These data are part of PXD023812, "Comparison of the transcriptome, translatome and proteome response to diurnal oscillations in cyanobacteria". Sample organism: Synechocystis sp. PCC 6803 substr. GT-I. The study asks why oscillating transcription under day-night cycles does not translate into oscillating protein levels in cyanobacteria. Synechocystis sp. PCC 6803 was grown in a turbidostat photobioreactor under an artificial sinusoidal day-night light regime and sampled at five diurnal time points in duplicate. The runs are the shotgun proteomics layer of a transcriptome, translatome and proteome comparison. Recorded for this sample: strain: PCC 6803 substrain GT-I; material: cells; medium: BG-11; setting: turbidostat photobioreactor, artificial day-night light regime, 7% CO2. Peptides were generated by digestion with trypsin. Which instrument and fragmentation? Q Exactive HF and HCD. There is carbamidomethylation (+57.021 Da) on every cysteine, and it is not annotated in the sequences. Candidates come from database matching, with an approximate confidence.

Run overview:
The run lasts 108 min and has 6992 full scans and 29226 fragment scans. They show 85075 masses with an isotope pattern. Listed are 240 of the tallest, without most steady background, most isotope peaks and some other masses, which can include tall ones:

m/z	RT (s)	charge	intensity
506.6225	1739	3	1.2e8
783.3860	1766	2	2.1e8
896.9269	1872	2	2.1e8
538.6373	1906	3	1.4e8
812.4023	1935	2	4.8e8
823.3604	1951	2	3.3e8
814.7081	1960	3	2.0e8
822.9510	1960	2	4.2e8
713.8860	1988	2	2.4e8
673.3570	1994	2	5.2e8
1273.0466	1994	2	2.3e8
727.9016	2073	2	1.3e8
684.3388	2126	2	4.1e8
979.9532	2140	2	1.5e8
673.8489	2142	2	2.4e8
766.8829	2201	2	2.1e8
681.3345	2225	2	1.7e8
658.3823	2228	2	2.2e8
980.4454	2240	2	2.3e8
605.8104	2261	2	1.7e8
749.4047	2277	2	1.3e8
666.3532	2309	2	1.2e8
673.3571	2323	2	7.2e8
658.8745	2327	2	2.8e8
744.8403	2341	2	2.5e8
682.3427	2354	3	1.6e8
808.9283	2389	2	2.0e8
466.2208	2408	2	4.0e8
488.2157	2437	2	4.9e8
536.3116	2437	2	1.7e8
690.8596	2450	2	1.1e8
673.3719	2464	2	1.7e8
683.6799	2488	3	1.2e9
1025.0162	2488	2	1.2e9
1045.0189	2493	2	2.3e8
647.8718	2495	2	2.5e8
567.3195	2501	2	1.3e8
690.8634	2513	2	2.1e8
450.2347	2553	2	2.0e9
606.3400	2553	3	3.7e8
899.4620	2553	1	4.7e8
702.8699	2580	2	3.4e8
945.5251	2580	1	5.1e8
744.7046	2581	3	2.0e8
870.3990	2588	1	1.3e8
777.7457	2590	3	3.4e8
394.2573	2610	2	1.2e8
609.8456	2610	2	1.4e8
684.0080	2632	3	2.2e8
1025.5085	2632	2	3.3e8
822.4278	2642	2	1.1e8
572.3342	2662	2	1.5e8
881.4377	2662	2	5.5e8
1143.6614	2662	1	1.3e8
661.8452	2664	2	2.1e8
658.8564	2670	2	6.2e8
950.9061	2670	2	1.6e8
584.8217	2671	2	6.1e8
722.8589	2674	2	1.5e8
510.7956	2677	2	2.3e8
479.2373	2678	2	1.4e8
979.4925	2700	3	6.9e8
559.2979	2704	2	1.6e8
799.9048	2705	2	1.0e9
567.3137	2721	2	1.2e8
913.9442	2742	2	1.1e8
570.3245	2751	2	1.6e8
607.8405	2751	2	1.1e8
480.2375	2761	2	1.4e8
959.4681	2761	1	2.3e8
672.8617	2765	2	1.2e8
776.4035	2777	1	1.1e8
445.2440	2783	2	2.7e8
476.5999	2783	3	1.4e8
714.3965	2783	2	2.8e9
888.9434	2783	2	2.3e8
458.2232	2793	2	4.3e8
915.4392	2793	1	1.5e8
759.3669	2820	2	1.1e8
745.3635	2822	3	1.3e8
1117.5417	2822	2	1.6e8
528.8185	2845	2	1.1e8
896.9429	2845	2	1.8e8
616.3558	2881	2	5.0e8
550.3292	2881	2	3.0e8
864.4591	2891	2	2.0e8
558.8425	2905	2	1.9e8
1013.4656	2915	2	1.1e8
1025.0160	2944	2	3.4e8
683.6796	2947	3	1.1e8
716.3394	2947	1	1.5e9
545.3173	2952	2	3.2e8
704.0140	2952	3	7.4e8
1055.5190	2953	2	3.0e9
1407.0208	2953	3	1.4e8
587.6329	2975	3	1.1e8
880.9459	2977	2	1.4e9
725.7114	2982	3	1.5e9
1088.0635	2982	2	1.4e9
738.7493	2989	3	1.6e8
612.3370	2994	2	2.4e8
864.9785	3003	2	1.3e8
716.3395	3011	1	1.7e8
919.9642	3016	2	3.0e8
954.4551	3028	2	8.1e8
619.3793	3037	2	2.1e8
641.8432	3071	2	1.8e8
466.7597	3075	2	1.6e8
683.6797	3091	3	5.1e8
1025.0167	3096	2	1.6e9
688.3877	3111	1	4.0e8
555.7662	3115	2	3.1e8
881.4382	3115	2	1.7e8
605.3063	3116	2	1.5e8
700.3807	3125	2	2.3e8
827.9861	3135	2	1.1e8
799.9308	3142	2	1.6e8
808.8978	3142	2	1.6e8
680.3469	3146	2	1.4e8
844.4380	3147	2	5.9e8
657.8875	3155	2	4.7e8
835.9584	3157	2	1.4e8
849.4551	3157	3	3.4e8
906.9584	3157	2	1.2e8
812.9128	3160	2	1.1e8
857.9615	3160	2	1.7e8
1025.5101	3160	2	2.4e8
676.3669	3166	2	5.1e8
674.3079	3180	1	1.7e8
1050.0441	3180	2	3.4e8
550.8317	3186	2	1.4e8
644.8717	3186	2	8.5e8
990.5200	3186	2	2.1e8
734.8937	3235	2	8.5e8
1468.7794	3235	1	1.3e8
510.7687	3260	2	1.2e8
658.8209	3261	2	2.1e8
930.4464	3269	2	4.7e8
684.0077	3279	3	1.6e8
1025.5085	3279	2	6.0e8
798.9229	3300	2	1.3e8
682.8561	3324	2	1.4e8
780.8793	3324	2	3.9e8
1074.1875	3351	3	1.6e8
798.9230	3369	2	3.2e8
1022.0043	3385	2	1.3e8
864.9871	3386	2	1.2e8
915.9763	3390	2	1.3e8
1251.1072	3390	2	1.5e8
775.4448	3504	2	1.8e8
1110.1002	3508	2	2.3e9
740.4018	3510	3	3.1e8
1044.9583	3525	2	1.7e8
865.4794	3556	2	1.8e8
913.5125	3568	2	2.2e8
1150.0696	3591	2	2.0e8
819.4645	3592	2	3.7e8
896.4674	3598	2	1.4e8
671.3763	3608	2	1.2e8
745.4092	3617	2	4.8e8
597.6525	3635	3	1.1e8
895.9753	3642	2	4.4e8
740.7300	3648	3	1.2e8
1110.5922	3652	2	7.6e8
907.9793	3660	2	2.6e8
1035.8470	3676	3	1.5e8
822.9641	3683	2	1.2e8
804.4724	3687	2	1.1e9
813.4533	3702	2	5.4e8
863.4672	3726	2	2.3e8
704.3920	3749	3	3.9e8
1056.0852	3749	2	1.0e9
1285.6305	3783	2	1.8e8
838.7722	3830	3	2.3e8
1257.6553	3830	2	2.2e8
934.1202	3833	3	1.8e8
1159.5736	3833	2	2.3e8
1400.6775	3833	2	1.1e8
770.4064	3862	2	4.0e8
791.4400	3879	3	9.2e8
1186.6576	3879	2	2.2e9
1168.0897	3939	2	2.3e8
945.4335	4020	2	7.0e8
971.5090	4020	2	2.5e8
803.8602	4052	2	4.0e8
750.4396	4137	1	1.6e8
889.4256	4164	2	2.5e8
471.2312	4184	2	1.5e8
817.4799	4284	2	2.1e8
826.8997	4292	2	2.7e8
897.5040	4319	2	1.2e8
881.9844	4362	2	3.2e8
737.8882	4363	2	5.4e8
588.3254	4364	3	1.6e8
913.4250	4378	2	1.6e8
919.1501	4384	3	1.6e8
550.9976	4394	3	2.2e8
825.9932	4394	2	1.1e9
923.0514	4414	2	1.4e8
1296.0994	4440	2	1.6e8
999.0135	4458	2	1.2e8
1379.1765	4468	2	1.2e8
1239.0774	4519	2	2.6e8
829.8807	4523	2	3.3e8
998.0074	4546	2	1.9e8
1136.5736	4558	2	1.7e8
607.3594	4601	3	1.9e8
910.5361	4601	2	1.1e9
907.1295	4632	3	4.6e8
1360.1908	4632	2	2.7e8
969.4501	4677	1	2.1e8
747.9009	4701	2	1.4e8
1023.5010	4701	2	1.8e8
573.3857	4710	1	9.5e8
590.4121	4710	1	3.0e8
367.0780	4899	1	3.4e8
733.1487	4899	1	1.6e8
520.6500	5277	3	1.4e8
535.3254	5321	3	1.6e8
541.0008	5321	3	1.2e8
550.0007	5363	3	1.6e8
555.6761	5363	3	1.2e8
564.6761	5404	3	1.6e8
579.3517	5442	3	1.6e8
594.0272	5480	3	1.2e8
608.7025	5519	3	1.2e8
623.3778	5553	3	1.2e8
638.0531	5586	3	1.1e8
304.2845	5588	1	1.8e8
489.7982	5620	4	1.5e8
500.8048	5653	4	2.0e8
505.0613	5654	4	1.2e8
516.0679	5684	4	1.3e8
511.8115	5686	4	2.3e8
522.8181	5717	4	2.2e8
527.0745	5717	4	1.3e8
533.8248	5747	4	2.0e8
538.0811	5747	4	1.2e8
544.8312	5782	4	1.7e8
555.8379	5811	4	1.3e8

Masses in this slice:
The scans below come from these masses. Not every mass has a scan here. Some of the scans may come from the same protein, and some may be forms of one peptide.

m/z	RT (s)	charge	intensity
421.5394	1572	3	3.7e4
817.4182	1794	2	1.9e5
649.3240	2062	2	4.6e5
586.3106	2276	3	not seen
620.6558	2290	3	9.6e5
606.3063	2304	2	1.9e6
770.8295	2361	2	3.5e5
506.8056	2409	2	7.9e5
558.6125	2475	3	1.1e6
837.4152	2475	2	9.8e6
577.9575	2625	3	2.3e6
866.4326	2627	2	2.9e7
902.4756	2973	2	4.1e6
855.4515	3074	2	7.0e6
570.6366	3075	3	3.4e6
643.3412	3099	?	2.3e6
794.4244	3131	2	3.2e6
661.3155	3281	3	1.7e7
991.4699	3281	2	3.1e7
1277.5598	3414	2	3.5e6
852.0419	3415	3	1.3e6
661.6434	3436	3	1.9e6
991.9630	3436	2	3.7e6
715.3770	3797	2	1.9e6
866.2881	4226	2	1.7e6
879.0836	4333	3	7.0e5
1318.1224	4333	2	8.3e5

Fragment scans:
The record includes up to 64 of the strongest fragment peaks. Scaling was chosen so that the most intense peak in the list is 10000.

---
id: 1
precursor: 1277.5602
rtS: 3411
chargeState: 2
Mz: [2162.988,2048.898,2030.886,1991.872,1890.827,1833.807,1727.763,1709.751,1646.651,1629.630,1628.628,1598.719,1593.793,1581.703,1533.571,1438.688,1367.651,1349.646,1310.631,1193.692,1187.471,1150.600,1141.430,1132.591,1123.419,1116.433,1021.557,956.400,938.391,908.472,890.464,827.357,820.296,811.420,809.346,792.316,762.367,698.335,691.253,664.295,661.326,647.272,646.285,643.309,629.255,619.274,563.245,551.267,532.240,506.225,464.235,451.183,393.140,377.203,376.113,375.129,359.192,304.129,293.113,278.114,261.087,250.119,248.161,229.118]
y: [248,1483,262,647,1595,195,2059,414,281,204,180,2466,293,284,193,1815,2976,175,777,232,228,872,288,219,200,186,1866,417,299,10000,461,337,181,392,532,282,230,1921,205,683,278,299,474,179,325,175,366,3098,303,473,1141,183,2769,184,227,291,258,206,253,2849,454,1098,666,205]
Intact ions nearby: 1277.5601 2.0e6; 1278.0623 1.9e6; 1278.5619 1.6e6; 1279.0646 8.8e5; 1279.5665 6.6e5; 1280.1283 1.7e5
Match: NYDLGTYECAGCELPLFSSETK (99%)
Fragment matches: 908.472 y8, 551.267 y5, 1367.651 y12, 278.114 b2, 393.140 b3, 1598.719 y14, 1727.763 y15, 698.335 y6, 1021.557 y9, 1438.688 y13, 1890.827 y16, 2048.898 y18, 464.235 y4, 250.119 a2, 1150.600 y10, 1310.631 y11, 664.295 b6, 248.161 y2, 1991.872 y17, 809.346 b7-H2O, 646.285 b6-H2O, 506.225 b4, 890.464 y8-H2O, 261.087 b2-NH3, 956.400 b8, 1709.751 y15-H2O, 811.420 y7, 563.245 b5, 827.357 b7, 647.272 b6-NH3, 938.391 b8-H2O, 375.129 b3-H2O, 1581.703 y14-NH3, 1646.651 b14, 2030.886 y18-H2O, 359.192 y3-H2O, 293.113 internal YE, 1187.471 b10, 376.113 b3-NH3, 1132.591 y10-H2O, 229.118 internal DL, 1629.630 b14-NH3, 1533.571 b13, 1116.433 b9, 377.203 y3, 451.183 internal GTYE, 1628.628 b14-H2O, 1349.646 y12-H2O

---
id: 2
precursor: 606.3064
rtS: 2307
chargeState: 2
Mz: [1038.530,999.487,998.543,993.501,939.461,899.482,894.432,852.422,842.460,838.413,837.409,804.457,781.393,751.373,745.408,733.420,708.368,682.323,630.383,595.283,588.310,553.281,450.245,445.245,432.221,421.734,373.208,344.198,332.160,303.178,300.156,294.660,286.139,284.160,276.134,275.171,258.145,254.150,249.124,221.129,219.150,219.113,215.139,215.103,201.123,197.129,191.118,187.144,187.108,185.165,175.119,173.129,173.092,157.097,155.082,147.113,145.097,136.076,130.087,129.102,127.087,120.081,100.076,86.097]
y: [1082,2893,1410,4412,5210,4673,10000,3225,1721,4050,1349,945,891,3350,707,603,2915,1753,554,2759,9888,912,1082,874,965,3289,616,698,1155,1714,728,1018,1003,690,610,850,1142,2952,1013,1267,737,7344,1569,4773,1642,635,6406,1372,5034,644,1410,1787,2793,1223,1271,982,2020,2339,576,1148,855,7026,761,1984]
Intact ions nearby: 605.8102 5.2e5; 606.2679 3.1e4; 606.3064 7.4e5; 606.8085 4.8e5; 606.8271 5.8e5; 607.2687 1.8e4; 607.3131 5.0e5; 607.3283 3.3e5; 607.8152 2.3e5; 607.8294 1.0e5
Match: AFVGELYEQR (99%)
Fragment matches: 894.432 y7, 219.113 b2, 120.081 F immonium, 191.118 a2, 993.501 y8, 708.368 y5, 595.283 y4, 136.076 Y immonium, 86.097 L/I immonium, 303.178 y2, 175.119 y1, 837.409 y6, 286.139 internal VGE, 432.221 y3, 300.156 internal GEL
Looks chimeric with: DVVGPDGEIIAK (2+, m/z 606.83): 147.113 y1, 215.103 b2, 630.383 y6, 745.408 y7, 842.460 y8, 899.482 y9

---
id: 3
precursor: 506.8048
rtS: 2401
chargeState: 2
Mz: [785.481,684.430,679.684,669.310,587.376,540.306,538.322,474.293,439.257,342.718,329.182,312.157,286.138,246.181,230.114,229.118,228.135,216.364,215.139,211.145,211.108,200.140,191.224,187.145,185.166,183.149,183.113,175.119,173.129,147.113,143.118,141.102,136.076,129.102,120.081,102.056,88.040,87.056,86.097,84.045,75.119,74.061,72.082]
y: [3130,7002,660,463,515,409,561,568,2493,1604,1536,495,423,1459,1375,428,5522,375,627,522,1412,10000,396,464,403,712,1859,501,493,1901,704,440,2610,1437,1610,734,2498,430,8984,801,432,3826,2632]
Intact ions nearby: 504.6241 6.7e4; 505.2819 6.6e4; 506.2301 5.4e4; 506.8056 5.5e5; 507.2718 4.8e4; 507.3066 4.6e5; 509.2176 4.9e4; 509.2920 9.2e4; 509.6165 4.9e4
Match: NLTPLVEVK (99%)
Fragment matches: 200.140 a2, 86.097 L/I immonium, 684.430 y6, 228.135 b2, 74.061 T immonium, 785.481 y7, 72.082 V immonium, 439.257 internal PLVE, 147.113 y1, 342.718 y6^2, 329.182 b3, 246.181 y2, 129.102 y1-H2O, 211.108 b2-NH3, 84.045 E-H2O immonium, 102.056 E immonium, 183.149 internal PL-CO, 215.139 internal LT, 474.293 y4, 538.322 internal PLVEV, 211.145 internal PL, 587.376 y5, 312.157 b3-NH3, 187.145 internal LT-CO, 87.056 a1, 229.118 internal VE

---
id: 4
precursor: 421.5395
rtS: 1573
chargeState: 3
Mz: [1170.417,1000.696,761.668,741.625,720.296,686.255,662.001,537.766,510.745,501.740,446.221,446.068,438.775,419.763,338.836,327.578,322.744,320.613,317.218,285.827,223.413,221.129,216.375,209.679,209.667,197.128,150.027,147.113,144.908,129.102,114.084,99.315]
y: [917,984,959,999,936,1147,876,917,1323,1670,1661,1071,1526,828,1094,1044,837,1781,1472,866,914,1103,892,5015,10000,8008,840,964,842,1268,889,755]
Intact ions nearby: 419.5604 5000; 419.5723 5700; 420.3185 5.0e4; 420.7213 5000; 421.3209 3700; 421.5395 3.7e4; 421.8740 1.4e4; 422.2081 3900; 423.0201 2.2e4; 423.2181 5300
Match: none found

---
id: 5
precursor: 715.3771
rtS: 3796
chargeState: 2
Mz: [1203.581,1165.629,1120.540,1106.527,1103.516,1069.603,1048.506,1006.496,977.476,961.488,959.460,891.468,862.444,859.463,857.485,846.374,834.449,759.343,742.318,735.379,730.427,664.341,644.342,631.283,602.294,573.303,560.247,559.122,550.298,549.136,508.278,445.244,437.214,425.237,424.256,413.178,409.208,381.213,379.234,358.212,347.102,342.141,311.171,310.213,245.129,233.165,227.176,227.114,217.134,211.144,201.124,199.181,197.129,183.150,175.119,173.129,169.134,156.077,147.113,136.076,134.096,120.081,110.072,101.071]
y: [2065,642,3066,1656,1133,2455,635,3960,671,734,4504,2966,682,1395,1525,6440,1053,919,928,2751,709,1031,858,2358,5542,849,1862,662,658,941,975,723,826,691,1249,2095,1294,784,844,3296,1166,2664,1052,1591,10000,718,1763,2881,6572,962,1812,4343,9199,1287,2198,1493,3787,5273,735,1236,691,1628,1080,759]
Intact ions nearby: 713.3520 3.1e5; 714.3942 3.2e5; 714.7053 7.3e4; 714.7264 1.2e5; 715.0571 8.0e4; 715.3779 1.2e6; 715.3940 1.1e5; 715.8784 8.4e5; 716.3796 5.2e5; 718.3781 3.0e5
Match: LLPFISQAFAN[Deamidated]AH (99%)
Fragment matches: 846.374 y8, 602.294 y11^2, 156.077 y1, 959.460 y9, 199.181 a2, 358.212 internal LPF, 227.114 y2, 342.141 y3, 631.283 y6, 413.178 y4, 1203.581 y11, 560.247 y5, 227.176 b2, 1106.527 y10, 120.081 F immonium, 110.072 H immonium, 742.318 y7-NH3, 759.343 y7, 644.342 internal PFISQA, 573.303 internal PFISQ, 101.071 Q immonium, 445.244 internal PFIS

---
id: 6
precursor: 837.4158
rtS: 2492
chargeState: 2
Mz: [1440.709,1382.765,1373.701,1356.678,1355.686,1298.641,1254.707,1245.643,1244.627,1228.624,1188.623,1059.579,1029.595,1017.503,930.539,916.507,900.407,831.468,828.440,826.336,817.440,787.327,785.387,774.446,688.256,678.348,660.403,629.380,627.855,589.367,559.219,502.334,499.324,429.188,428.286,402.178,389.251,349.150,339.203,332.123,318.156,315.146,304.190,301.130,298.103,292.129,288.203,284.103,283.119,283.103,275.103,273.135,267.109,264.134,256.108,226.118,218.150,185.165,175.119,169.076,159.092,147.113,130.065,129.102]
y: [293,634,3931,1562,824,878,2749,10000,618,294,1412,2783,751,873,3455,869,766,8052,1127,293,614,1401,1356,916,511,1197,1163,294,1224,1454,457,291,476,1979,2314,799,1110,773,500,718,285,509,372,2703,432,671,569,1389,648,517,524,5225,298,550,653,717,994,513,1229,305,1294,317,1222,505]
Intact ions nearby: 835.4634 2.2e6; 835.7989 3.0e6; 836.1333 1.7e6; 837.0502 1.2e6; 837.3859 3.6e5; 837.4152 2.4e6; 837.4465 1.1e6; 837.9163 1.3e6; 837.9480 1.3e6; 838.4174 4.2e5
Match: NWQGEEVGNASLTLR (99%)
Fragment matches: 1245.643 y12, 831.468 y8, 273.135 a2, 1373.701 y13, 930.539 y9, 1059.579 y10, 301.130 b2, 429.188 b3, 1356.678 y13-NH3, 589.367 y5, 1188.623 y11, 284.103 b2-NH3, 159.092 W immonium, 175.119 y1, 678.348 y13-H2O^2, 660.403 y6, 389.251 y3, 774.446 y7, 1355.686 y13-H2O, 283.119 b2-H2O, 288.203 y2, 315.146 internal WQ, 1228.624 y12-NH3, 826.336 b7-NH3, 502.334 y4
Looks chimeric with: QYGAPQIVNDGITVAK (2+, m/z 837.45): 147.113 y1, 218.150 y2, 292.129 b2, 349.150 b3, 817.440 y8, 916.507 y9, 1029.595 y10, 1254.707 y12, 1382.765 y14

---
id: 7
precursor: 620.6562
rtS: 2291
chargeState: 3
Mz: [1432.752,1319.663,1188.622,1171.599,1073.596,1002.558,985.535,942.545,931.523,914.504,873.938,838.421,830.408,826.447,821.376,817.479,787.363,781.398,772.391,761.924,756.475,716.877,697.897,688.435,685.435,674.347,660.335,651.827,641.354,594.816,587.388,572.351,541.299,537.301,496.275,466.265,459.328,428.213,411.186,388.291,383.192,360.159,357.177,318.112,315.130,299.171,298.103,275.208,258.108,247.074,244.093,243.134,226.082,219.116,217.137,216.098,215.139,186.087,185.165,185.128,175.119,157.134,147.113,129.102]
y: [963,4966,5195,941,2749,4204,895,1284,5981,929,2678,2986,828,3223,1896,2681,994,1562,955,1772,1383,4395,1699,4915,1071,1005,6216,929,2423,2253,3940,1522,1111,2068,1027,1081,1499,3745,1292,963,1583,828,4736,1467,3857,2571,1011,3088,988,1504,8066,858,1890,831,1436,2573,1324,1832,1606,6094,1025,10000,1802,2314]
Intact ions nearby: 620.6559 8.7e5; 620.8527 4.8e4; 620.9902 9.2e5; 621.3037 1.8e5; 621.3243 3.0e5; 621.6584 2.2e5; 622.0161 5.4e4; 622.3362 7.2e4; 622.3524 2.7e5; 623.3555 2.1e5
Match: LANEIMDAANETGAAIKK (99%)
Fragment matches: 157.134 a2, 244.093 internal NE, 660.335 y13^2, 185.128 b2, 931.523 y9, 1188.622 y12, 1319.663 y13, 688.435 y7, 357.177 internal NEI, 716.877 y14^2, 1002.558 y10, 587.388 y6, 315.130 internal ANE, 428.213 b4, 275.208 y2, 838.421 y16^2, 1073.596 y11, 817.479 y8, 873.938 y17^2, 216.098 internal NE-CO, 299.171 b3, 129.102 y1-H2O, 594.816 y12^2, 537.301 y11^2, 226.082 internal NE-H2O, 186.087 internal AN, 147.113 y1, 781.398 y15^2, 247.074 internal MD, 459.328 y4, 318.112 internal MDA, 215.139 internal EI-CO, 411.186 b4-NH3, 541.299 b5, 466.265 y9^2, 787.363 b7, 258.108 internal DAA, 388.291 y3, 1432.752 y14, 772.391 y15-H2O^2, 1171.599 y12-NH3, 651.827 y13-NH3^2, 985.535 y10-NH3, 243.134 internal EI, 360.159 internal IMD

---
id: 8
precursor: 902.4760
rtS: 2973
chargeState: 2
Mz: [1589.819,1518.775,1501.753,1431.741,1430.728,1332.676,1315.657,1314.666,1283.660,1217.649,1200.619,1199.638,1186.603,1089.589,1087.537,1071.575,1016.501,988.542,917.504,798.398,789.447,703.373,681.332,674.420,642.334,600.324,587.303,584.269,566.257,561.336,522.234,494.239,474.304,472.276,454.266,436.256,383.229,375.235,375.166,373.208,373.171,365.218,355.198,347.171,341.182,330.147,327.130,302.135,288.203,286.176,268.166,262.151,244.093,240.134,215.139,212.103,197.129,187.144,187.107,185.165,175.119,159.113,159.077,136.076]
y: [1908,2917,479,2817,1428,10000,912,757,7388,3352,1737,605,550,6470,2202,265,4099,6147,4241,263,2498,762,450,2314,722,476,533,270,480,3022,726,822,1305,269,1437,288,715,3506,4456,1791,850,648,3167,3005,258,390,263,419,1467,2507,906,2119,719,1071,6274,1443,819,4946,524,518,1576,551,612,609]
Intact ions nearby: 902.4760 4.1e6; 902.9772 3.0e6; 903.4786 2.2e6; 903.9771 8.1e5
Match: TLASVDQTAQDLSVLSR (99%)
Fragment matches: 1332.676 y12, 1089.589 y10, 215.139 b2, 988.542 y9, 187.144 a2, 917.504 y8, 375.235 y3, 1217.649 y11, 355.198 b4-H2O, 561.336 y5, 1518.775 y14, 1431.741 y13, 286.176 b3, 789.447 y7, 674.420 y6, 262.151 y2, 1589.819 y15, 373.208 b4, 1200.619 y11-NH3, 175.119 y1, 454.266 b5-H2O, 474.304 y4, 1315.657 y12-NH3, 268.166 b3-H2O, 373.171 internal ASVD, 197.129 b2-H2O, 1314.666 y12-H2O, 244.093 internal DQ, 159.077 internal AS, 1199.638 y11-H2O, 159.113 internal SV-CO, 587.303 b6, 187.107 internal SV, 1501.753 y14-NH3, 600.324 y11-H2O^2, 302.135 internal SVD, 472.276 b5, 1071.575 y10-H2O, 798.398 b8-H2O

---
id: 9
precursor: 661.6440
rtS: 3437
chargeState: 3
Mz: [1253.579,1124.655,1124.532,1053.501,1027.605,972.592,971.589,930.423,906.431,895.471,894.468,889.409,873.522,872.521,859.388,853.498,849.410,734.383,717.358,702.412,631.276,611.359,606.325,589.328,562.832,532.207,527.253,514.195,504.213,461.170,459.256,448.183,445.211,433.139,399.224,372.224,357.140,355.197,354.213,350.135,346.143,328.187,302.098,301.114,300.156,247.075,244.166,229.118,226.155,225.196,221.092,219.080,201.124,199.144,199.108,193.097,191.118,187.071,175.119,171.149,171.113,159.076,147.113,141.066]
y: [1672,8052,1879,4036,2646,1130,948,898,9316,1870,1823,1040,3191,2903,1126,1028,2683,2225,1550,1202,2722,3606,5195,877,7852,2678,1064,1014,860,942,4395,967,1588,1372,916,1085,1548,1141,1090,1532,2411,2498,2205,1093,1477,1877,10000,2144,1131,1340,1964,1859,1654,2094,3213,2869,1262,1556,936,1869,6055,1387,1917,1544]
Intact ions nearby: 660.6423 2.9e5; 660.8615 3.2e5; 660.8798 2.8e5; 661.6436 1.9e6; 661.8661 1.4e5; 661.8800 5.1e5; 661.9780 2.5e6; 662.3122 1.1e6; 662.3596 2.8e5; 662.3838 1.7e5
Match: ADN[Deamidated]MVVVEAFGDQFSQPK (98%)
Fragment matches: 244.166 y2, 906.431 y8, 606.325 y5, 459.256 y4, 1053.501 y9, 631.276 b6, 849.410 y7, 532.207 b5, 328.187 internal VVE, 346.143 internal N[Deamidated]MV, 734.383 y6, 302.098 b3, 229.118 internal VE, 199.144 internal VV, 147.113 y1, 1124.532 y10, 247.075 internal N[Deamidated]M, 171.149 internal VV-CO, 219.080 internal N[Deamidated]M-CO, 1253.579 y11, 201.124 internal VE-CO, 445.211 internal N[Deamidated]MVV, 187.071 b2, 717.358 y6-NH3, 300.156 internal VEA, 159.076 a2, 433.139 b4, 355.197 y3-NH3, 226.155 y2-H2O, 859.388 b8, 301.114 internal GDQ, 354.213 y3-H2O, 372.224 y3, 527.253 y9^2, 889.409 y8-NH3, 514.195 b5-H2O, 448.183 internal FGDQ, 461.170 internal DN[Deamidated]MV, 399.224 internal VVEA, 930.423 b9, 504.213 a5

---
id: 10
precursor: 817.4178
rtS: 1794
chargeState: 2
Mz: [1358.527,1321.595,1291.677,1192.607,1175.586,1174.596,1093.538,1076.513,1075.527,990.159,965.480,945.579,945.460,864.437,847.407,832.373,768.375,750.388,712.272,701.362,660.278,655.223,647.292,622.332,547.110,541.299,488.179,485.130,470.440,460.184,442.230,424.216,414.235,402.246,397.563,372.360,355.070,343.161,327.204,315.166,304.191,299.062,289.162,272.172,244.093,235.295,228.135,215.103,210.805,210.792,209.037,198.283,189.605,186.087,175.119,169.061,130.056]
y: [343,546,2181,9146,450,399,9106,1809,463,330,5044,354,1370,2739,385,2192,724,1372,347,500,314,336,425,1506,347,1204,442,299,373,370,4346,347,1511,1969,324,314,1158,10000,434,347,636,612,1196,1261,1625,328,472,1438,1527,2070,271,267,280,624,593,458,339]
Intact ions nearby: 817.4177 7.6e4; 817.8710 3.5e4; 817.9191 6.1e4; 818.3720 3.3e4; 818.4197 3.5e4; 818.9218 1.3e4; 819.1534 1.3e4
Match: VDQVVQTNQGYINR (99%)
Fragment matches: 343.161 b3, 1192.607 y10, 1093.538 y9, 965.480 y8, 442.230 b4, 864.437 y7, 1291.677 y11, 402.246 y3, 1076.513 y9-NH3, 244.093 internal DQ, 414.235 a4, 622.332 y5, 215.103 b2, 750.388 y6, 541.299 b5, 289.162 y2, 186.087 internal QG, 175.119 y1, 701.362 y12-H2O^2, 228.135 internal QV, 1075.527 y9-H2O, 1175.586 y10-NH3, 327.204 internal QVV, 1174.596 y10-H2O, 847.407 y7-NH3, 424.216 b4-H2O, 315.166 a3

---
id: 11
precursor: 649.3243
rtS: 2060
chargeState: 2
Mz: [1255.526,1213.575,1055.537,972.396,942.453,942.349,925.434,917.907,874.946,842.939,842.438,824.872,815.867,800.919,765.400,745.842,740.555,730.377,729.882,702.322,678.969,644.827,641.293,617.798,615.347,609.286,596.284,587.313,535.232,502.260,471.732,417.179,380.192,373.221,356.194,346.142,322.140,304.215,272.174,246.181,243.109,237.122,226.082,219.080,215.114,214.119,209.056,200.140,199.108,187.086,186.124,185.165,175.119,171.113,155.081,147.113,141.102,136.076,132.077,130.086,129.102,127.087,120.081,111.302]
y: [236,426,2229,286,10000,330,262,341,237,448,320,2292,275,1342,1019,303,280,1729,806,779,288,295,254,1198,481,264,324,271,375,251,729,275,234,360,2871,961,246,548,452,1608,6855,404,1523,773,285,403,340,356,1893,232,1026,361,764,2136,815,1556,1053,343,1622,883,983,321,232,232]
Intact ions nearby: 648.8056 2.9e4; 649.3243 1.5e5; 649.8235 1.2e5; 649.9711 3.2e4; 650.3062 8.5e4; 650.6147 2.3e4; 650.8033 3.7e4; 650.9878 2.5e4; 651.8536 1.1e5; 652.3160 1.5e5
Match: NQLPDDLETPR (99%)
Fragment matches: 942.453 y8, 243.109 b2, 356.194 b3, 1055.537 y9, 171.113 internal TP-CO, 199.108 internal TP, 730.377 y6, 226.082 b2-NH3, 175.119 y1, 471.732 y8^2, 615.347 y5, 272.174 y2, 373.221 y3, 215.114 a2, 925.434 b8, 502.260 y4

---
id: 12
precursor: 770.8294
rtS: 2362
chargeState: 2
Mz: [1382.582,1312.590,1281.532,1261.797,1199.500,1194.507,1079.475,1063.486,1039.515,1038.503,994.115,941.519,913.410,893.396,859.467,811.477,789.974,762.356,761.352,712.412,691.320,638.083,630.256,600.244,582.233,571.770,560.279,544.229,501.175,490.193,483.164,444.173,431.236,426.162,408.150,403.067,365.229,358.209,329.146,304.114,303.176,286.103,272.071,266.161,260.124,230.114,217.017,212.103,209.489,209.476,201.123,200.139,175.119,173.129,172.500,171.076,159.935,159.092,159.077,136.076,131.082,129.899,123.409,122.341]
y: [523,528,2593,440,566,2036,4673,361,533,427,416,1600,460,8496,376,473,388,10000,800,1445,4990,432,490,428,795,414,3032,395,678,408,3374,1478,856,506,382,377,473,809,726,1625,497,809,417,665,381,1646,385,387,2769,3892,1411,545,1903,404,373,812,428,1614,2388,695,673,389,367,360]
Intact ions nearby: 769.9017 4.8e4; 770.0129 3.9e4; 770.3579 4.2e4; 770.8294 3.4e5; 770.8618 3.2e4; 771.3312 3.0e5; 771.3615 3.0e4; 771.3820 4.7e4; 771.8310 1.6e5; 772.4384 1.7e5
Match: SATSDWMAMEQQR (99%)
Fragment matches: 762.356 y6, 893.396 y7, 691.320 y5, 1079.475 y8, 560.279 y4, 1281.532 y10, 159.077 b2, 1194.507 y9, 175.119 y1, 304.114 internal TSD, 159.092 W immonium, 444.173 b5-H2O, 431.236 y3, 286.103 internal TSD-H2O, 329.146 b4-H2O, 131.082 a2, 1382.582 y11, 303.176 y2, 630.256 b6-H2O, 490.193 internal TSDW, 260.124 b3

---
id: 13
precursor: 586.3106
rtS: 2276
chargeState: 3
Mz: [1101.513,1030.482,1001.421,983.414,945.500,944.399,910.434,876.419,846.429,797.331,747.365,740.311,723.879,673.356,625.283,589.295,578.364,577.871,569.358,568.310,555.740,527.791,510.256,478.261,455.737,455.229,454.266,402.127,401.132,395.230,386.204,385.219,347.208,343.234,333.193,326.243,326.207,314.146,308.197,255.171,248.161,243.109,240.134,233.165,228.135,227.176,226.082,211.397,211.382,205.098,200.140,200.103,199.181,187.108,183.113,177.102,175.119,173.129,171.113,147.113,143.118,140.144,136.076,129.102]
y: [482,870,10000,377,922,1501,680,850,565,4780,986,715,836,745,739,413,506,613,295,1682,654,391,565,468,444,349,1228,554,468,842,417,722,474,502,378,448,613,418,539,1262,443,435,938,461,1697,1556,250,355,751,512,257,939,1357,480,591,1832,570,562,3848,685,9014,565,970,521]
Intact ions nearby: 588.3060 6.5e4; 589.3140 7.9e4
Match: [Delta:H(2)C(2)]-VGGATYQVPMEVRPAR (35%)
Fragment matches: 136.076 Y immonium, 240.134 b3, 723.879 y12^2, 673.356 y11^2, 183.113 b2, 175.119 y1, 478.261 y8^2, 527.791 y9^2

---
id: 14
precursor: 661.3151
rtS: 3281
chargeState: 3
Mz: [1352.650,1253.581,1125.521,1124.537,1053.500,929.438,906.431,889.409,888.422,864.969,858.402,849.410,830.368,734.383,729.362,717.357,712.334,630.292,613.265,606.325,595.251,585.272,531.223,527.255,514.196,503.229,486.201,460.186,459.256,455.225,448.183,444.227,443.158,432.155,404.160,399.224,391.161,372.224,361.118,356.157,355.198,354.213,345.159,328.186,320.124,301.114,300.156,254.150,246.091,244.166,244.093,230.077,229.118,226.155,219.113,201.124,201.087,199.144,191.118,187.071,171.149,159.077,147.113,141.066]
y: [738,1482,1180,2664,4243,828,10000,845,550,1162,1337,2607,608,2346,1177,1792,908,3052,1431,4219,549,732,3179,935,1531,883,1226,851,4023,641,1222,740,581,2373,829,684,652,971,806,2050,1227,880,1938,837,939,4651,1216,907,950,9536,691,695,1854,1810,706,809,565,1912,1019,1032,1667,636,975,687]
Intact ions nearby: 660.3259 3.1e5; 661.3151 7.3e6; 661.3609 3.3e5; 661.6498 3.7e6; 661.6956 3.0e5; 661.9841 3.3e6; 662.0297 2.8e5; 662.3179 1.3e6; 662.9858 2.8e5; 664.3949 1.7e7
Against scan 9, the neutral mass is about 0.99 Da lighter. Shared peaks include that scan's y5, y6, y7, y8, y9, y9^2, y10 and y11. Shifted by that mass: scan 9's b3 to 301.114, b4 to 432.155, b5 to 531.223, b6 to 630.292, b8 to 858.402.
Match: ADNMVVVEAFGDQFSQPK (99%)
Fragment matches: 906.431 y8, 244.166 y2, 301.114 b3, 1053.500 y9, 606.325 y5, 459.256 y4, 531.223 b5, 630.292 b6, 1124.537 y10, 849.410 y7, 432.155 b4, 734.383 y6, 345.159 internal NMV, 199.144 internal VV, 229.118 internal VE, 226.155 y2-H2O, 717.357 y6-NH3, 171.149 internal VV-CO, 514.196 b5-NH3, 1253.581 y11, 613.265 b6-NH3, 858.402 b8, 355.198 y3-NH3, 448.183 internal FGDQ, 300.156 internal VEA, 729.362 b7, 187.071 b2, 191.118 internal AF-CO, 147.113 y1, 372.224 y3, 246.091 internal NM, 320.124 internal FGD, 527.255 y9^2, 712.334 b7-NH3, 503.229 a5, 354.213 y3-H2O, 460.186 internal DNMV, 889.409 y8-NH3, 328.186 internal VVE, 404.160 a4, 929.438 b9, 201.124 internal VE-CO, 361.118 internal DNM, 444.227 internal NMVV, 1352.650 y12, 219.113 internal AF, 230.077 internal DN, 244.093 internal DQ, 399.224 internal VVEA, 391.161 internal DQF, 159.077 a2, 201.087 internal EA, 888.422 y8-H2O

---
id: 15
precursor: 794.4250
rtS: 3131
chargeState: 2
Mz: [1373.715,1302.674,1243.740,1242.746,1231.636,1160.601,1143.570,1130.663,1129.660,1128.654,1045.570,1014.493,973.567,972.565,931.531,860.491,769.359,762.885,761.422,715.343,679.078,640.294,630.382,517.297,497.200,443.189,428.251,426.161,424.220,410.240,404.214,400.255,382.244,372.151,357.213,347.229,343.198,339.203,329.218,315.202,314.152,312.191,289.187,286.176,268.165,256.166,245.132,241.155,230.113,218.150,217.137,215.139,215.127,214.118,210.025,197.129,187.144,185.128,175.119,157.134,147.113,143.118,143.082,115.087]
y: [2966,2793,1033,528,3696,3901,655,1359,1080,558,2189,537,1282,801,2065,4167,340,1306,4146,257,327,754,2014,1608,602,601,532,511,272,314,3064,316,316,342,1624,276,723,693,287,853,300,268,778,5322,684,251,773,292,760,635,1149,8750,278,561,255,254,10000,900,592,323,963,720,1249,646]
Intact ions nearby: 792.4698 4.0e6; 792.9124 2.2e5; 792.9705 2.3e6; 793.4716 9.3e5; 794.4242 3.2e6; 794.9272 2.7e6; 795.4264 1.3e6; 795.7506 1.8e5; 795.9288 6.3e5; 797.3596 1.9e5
Match: TLAAADNAVMLIDAAK (99%)
Fragment matches: 187.144 a2, 215.139 b2, 286.176 b3, 860.491 y8, 761.422 y7, 1160.601 y11, 1231.636 y12, 404.214 y4, 1373.715 y14, 1302.674 y13, 1045.570 y10, 931.531 y9, 630.382 y6, 357.213 b4, 517.297 y5, 143.082 internal AA, 217.137 internal ML-CO, 147.113 y1, 185.128 internal LA, 289.187 y3, 245.132 internal ML, 640.294 b7-NH3, 339.203 b4-H2O, 268.165 b3-H2O, 1143.570 y11-NH3, 115.087 internal AA-CO, 218.150 y2, 214.118 internal AAA, 428.251 b5, 372.151 internal AADN, 157.134 internal LA-CO, 400.255 a5, 410.240 b5-H2O, 329.218 a4, 197.129 b2-H2O, 256.166 internal LAA

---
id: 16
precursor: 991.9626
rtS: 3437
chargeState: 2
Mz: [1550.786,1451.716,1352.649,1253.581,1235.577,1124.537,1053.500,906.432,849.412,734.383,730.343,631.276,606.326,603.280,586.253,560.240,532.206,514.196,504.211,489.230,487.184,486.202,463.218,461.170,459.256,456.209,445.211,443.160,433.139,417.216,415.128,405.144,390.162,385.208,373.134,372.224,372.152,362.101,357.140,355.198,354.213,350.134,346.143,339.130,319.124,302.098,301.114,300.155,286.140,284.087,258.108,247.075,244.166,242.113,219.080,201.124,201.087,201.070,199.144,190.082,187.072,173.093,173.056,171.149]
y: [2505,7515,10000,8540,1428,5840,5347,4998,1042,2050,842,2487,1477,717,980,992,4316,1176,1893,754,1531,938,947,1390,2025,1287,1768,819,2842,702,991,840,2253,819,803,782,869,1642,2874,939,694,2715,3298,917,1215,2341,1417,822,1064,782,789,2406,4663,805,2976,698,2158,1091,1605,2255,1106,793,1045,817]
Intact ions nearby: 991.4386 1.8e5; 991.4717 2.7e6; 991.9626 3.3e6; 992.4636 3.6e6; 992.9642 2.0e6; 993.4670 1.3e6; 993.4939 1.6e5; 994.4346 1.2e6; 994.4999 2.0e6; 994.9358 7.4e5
The same neutral mass as scan 9, in a different charge state and at about the same time. Recurring here: that scan's y4, y5, y6, y7, y8, y9, y10 and y11.
Match: ADN[Deamidated]MVVVEAFGDQFSQPK (95%)
Fragment matches: 1352.649 y12, 1253.581 y11, 1451.716 y13, 1124.537 y10, 1053.500 y9, 906.432 y8, 244.166 y2, 532.206 b5, 346.143 internal N[Deamidated]MV, 219.080 internal N[Deamidated]M-CO, 433.139 b4, 1550.786 y14, 631.276 b6, 247.075 internal N[Deamidated]M, 302.098 b3, 201.087 internal EA, 734.383 y6, 459.256 y4, 504.211 a5, 445.211 internal N[Deamidated]MVV, 362.101 internal DN[Deamidated]M, 199.144 internal VV, 606.326 y5, 1235.577 y11-H2O, 301.114 internal GDQ, 461.170 internal DN[Deamidated]MV, 514.196 b5-H2O, 187.072 b2, 173.056 internal GD, 849.412 y7, 415.128 b4-H2O, 355.198 y3-NH3, 730.343 b7, 405.144 a4, 300.155 internal VEA, 171.149 internal VV-CO, 173.093 internal EA-CO, 284.087 b3-H2O, 372.224 y3, 603.280 a6, 354.213 y3-H2O

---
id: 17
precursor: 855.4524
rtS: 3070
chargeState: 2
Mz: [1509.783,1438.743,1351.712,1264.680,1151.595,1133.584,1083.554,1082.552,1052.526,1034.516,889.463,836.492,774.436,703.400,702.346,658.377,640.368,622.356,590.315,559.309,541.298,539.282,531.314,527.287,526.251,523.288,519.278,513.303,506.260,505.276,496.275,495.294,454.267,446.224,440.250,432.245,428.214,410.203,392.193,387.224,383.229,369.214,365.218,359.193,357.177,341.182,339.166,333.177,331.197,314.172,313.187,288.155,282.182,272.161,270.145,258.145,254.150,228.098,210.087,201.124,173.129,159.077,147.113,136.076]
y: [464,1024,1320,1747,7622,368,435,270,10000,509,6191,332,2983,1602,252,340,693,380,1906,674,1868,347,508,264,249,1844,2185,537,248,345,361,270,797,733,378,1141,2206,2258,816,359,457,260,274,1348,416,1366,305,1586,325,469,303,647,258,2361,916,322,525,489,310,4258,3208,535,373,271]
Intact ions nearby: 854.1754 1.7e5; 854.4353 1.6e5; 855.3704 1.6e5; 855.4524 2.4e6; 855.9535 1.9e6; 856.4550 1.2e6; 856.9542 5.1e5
Match: SLASSIVYN[Deamidated]ALASVGEK (99%)
Fragment matches: 1052.526 y10, 1151.595 y11, 889.463 y9, 201.124 b2, 173.129 a2, 774.436 y8, 272.161 b3, 428.214 b5-H2O, 519.278 y5, 590.315 y6, 541.298 b6-H2O, 1264.680 y12, 703.400 y7, 333.177 y3, 341.182 b4-H2O, 359.193 b4, 1351.712 y13, 432.245 y4, 1438.743 y14, 270.145 internal SSI-H2O, 446.224 b5, 640.368 b7-H2O, 559.309 b6, 288.155 internal SSI, 159.077 internal AS, 254.150 b3-H2O, 1034.516 y10-H2O, 531.314 a6, 1509.783 y15, 147.113 y1, 1133.584 y11-H2O, 387.224 internal SSIV, 658.377 b7, 331.197 a4, 258.145 y2-H2O, 136.076 Y immonium

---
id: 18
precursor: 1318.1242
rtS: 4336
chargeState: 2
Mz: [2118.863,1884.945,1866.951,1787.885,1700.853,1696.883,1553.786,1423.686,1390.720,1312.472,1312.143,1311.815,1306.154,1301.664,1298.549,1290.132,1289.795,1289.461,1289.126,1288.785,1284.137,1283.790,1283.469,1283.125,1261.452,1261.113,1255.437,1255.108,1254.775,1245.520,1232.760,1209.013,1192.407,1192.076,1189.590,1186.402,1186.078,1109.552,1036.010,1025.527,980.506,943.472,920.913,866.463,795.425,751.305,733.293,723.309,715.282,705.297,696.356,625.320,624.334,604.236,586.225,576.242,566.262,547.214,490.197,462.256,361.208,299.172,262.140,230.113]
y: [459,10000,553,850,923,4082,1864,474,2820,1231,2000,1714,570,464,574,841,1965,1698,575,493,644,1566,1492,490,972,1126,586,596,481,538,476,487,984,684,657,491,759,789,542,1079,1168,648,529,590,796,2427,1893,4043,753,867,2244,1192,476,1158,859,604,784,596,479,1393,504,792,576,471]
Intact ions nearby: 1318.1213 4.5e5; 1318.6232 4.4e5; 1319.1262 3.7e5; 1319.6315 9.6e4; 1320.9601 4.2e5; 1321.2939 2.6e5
Match: FN[Deamidated]SGTGWPSFYAPLENAVAYTVDK (95%)
Fragment matches: 1884.945 y17, 723.309 a7, 1390.720 y13, 751.305 b7, 696.356 y6, 733.293 b7-H2O, 1553.786 y14, 462.256 y4, 625.320 y5, 980.506 y9, 1700.853 y15, 1787.885 y16, 795.425 y7, 1109.552 y10, 566.262 internal PSFYA, 547.214 b6-H2O, 866.463 y8, 262.140 y2, 1298.549 b12-H2O, 1036.010 y18^2, 1245.520 b11, 361.208 y3, 490.197 b5-H2O, 624.334 internal PLENAV, 1301.664 y12-H2O

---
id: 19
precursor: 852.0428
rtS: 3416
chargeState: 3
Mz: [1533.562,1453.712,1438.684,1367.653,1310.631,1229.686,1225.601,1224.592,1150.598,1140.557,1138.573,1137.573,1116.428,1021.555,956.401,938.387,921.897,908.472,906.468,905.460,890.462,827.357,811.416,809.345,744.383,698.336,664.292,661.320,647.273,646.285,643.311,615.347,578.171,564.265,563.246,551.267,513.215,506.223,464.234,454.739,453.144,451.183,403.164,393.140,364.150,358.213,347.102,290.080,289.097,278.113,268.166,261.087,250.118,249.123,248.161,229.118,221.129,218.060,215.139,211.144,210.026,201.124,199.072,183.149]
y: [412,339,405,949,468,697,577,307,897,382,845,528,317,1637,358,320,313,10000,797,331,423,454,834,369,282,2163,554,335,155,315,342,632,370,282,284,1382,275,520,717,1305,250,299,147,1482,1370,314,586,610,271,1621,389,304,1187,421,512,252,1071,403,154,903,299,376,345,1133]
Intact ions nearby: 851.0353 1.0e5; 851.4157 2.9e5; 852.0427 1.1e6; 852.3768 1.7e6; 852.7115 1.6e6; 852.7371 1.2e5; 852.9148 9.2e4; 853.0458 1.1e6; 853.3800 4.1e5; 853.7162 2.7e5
The same neutral mass as scan 1, in a different charge state and at about the same time. The peaks in common include that scan's y6, y7, y8, y9, y10, y11, y12 and y13.
Match: NYDLGTYECAGCELPLFSSETK (99%)
Fragment matches: 908.472 y8, 698.336 y6, 1021.555 y9, 278.113 b2, 393.140 b3, 551.267 y5, 454.739 y8^2, 250.118 a2, 183.149 internal LP-CO, 1367.653 y12, 211.144 internal LP, 1150.598 y10, 811.416 y7, 464.234 y4, 290.080 internal EC, 347.102 internal GCE, 664.292 b6, 506.223 b4, 248.161 y2, 1310.631 y11, 827.357 b7, 890.462 y8-H2O, 1533.562 b13, 1438.684 y13, 218.060 internal GC, 201.124 internal DL-CO, 809.345 b7-H2O, 956.401 b8, 661.320 internal PLFSSE, 938.387 b8-H2O, 1116.428 b9, 646.285 b6-H2O, 358.213 internal PLF, 261.087 b2-NH3, 451.183 internal GTYE, 563.246 b5, 289.097 internal CAG, 229.118 internal DL, 453.144 internal YEC, 647.273 b6-NH3, 403.164 internal CEL

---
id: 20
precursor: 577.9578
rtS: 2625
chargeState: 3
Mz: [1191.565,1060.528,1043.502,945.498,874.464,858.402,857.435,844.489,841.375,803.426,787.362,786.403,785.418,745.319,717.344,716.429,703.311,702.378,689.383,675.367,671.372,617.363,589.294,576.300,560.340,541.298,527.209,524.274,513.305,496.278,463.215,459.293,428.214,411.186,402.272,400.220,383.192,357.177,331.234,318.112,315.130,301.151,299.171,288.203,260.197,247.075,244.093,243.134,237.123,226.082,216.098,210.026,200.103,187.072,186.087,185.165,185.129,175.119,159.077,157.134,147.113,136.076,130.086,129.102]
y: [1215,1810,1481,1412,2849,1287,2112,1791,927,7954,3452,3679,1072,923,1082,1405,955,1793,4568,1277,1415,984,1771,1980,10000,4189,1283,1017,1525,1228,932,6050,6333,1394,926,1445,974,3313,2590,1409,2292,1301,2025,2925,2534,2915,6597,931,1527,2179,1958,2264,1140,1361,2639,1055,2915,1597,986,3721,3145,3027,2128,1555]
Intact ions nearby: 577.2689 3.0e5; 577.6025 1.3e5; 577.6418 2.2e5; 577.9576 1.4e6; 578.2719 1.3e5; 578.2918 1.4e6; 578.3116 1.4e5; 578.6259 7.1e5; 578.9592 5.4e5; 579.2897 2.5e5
Against scan 7, this peptide measures about 128.10 Da lighter. Shared peaks include that scan's b2, b3, b4, b5, b7 and y1. Moved by the same mass: that scan's y3 to 260.197 (y2 here), y4 to 331.234 (y3 here), y6 to 459.293 (y5 here), y7 to 560.340 (y6 here), y8 to 689.383 (y7 here).
Match: LANEIMDAANETGAAIK (99%)
Fragment matches: 560.340 y6, 803.426 y8, 244.093 internal NE, 428.214 b4, 459.293 y5, 689.383 y7, 541.298 b5, 157.134 a2, 786.403 y8-NH3, 787.362 b7, 357.177 internal NEI, 147.113 y1, 185.129 b2, 247.075 internal MD, 874.464 y9, 186.087 internal AN, 331.234 y3, 260.197 y2, 315.130 internal ANE, 226.082 internal NE-H2O, 130.086 y1-NH3, 857.435 y9-NH3, 299.171 b3, 216.098 internal NE-CO, 1060.528 y11, 129.102 y1-H2O, 513.305 a5, 400.220 a4, 671.372 y7-H2O, 945.498 y10, 318.112 internal MDA, 411.186 b4-NH3, 187.072 internal DA, 301.151 internal TGAA, 858.402 b8, 1191.565 y12, 200.103 internal GAA, 717.344 y14^2, 785.418 y8-H2O, 524.274 b5-NH3, 159.077 internal TG, 243.134 internal EI, 841.375 b8-NH3, 402.272 y4

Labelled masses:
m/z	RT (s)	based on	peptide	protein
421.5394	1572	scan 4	unknown	-
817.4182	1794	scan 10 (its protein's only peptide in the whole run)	VDQVVQTNQGYINR	ycf22 (rests on one peptide)
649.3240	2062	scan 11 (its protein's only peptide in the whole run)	NQLPDDLETPR	Cation or drug efflux system protein (P74461) (rests on one peptide)
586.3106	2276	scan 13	[Delta:H(2)C(2)]-VGGATYQVPMEVRPAR (only a guess)	rpsG, if the peptide is right
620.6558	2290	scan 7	LANEIMDAANETGAAIKK	rpsG
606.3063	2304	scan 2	AFVGELYEQR	Sll0854 protein (P73746)
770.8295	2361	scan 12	SATSDWMAMEQQR	prfC
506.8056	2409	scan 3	NLTPLVEVK	rpsG
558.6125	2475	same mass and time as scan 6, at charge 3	NWQGEEVGNASLTLR	rplD
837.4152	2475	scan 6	NWQGEEVGNASLTLR	rplD
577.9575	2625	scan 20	LANEIMDAANETGAAIK	rpsG
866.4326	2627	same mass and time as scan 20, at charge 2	LANEIMDAANETGAAIK	rpsG
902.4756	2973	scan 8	TLASVDQTAQDLSVLSR	Sll0752 protein (Q55627)
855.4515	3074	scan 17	SLASSIVYN[Deamidated]ALASVGEK	rpsG
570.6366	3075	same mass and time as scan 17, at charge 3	SLASSIVYN[Deamidated]ALASVGEK	rpsG
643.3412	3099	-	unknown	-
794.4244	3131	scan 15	TLAAADNAVMLIDAAK	prfC
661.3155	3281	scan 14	ADNMVVVEAFGDQFSQPK	rplD
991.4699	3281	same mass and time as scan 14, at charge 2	ADNMVVVEAFGDQFSQPK	rplD
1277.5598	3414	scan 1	NYDLGTYECAGCELPLFSSETK	peptide-methionine (R)-S-oxide reductase (P72779)
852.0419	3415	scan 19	NYDLGTYECAGCELPLFSSETK	peptide-methionine (R)-S-oxide reductase (P72779)
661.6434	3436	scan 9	ADN[Deamidated]MVVVEAFGDQFSQPK	rplD
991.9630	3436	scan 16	ADN[Deamidated]MVVVEAFGDQFSQPK	rplD
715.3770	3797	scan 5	LLPFISQAFAN[Deamidated]AH	Sll0854 protein (P73746)
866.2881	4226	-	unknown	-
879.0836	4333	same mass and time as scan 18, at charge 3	FN[Deamidated]SGTGWPSFYAPLENAVAYTVDK	peptide-methionine (R)-S-oxide reductase (P72779)
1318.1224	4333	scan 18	FN[Deamidated]SGTGWPSFYAPLENAVAYTVDK	peptide-methionine (R)-S-oxide reductase (P72779)

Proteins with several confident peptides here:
- Scans 1, 18 and 19: 2 peptides of peptide-methionine (R)-S-oxide reductase (sll1680, P72779). These scans cover residues 86-131 of its 176 residues.
- Scans 2 and 5: 2 peptides of Sll0854 protein (sll0854, P73746). These scans cover residues 181-190 and 296-308 of its 308 residues.
- Scans 3, 7, 17 and 20: 4 peptides of Small ribosomal subunit protein uS7 (rpsG, P74229). These scans cover residues 37-53, 68-76 and 120-137 of its 156 residues. Scan 13 may belong here too.
- Scans 6, 9, 14 and 16: 2 peptides of Large ribosomal subunit protein uL4 (rplD, P73319). These scans cover residues 8-22 and 118-135 of its 210 residues.
- Scans 12 and 15: 2 peptides of Peptide chain release factor 3 (prfC, P73473). These scans cover residues 67-79 and 115-130 of its 547 residues.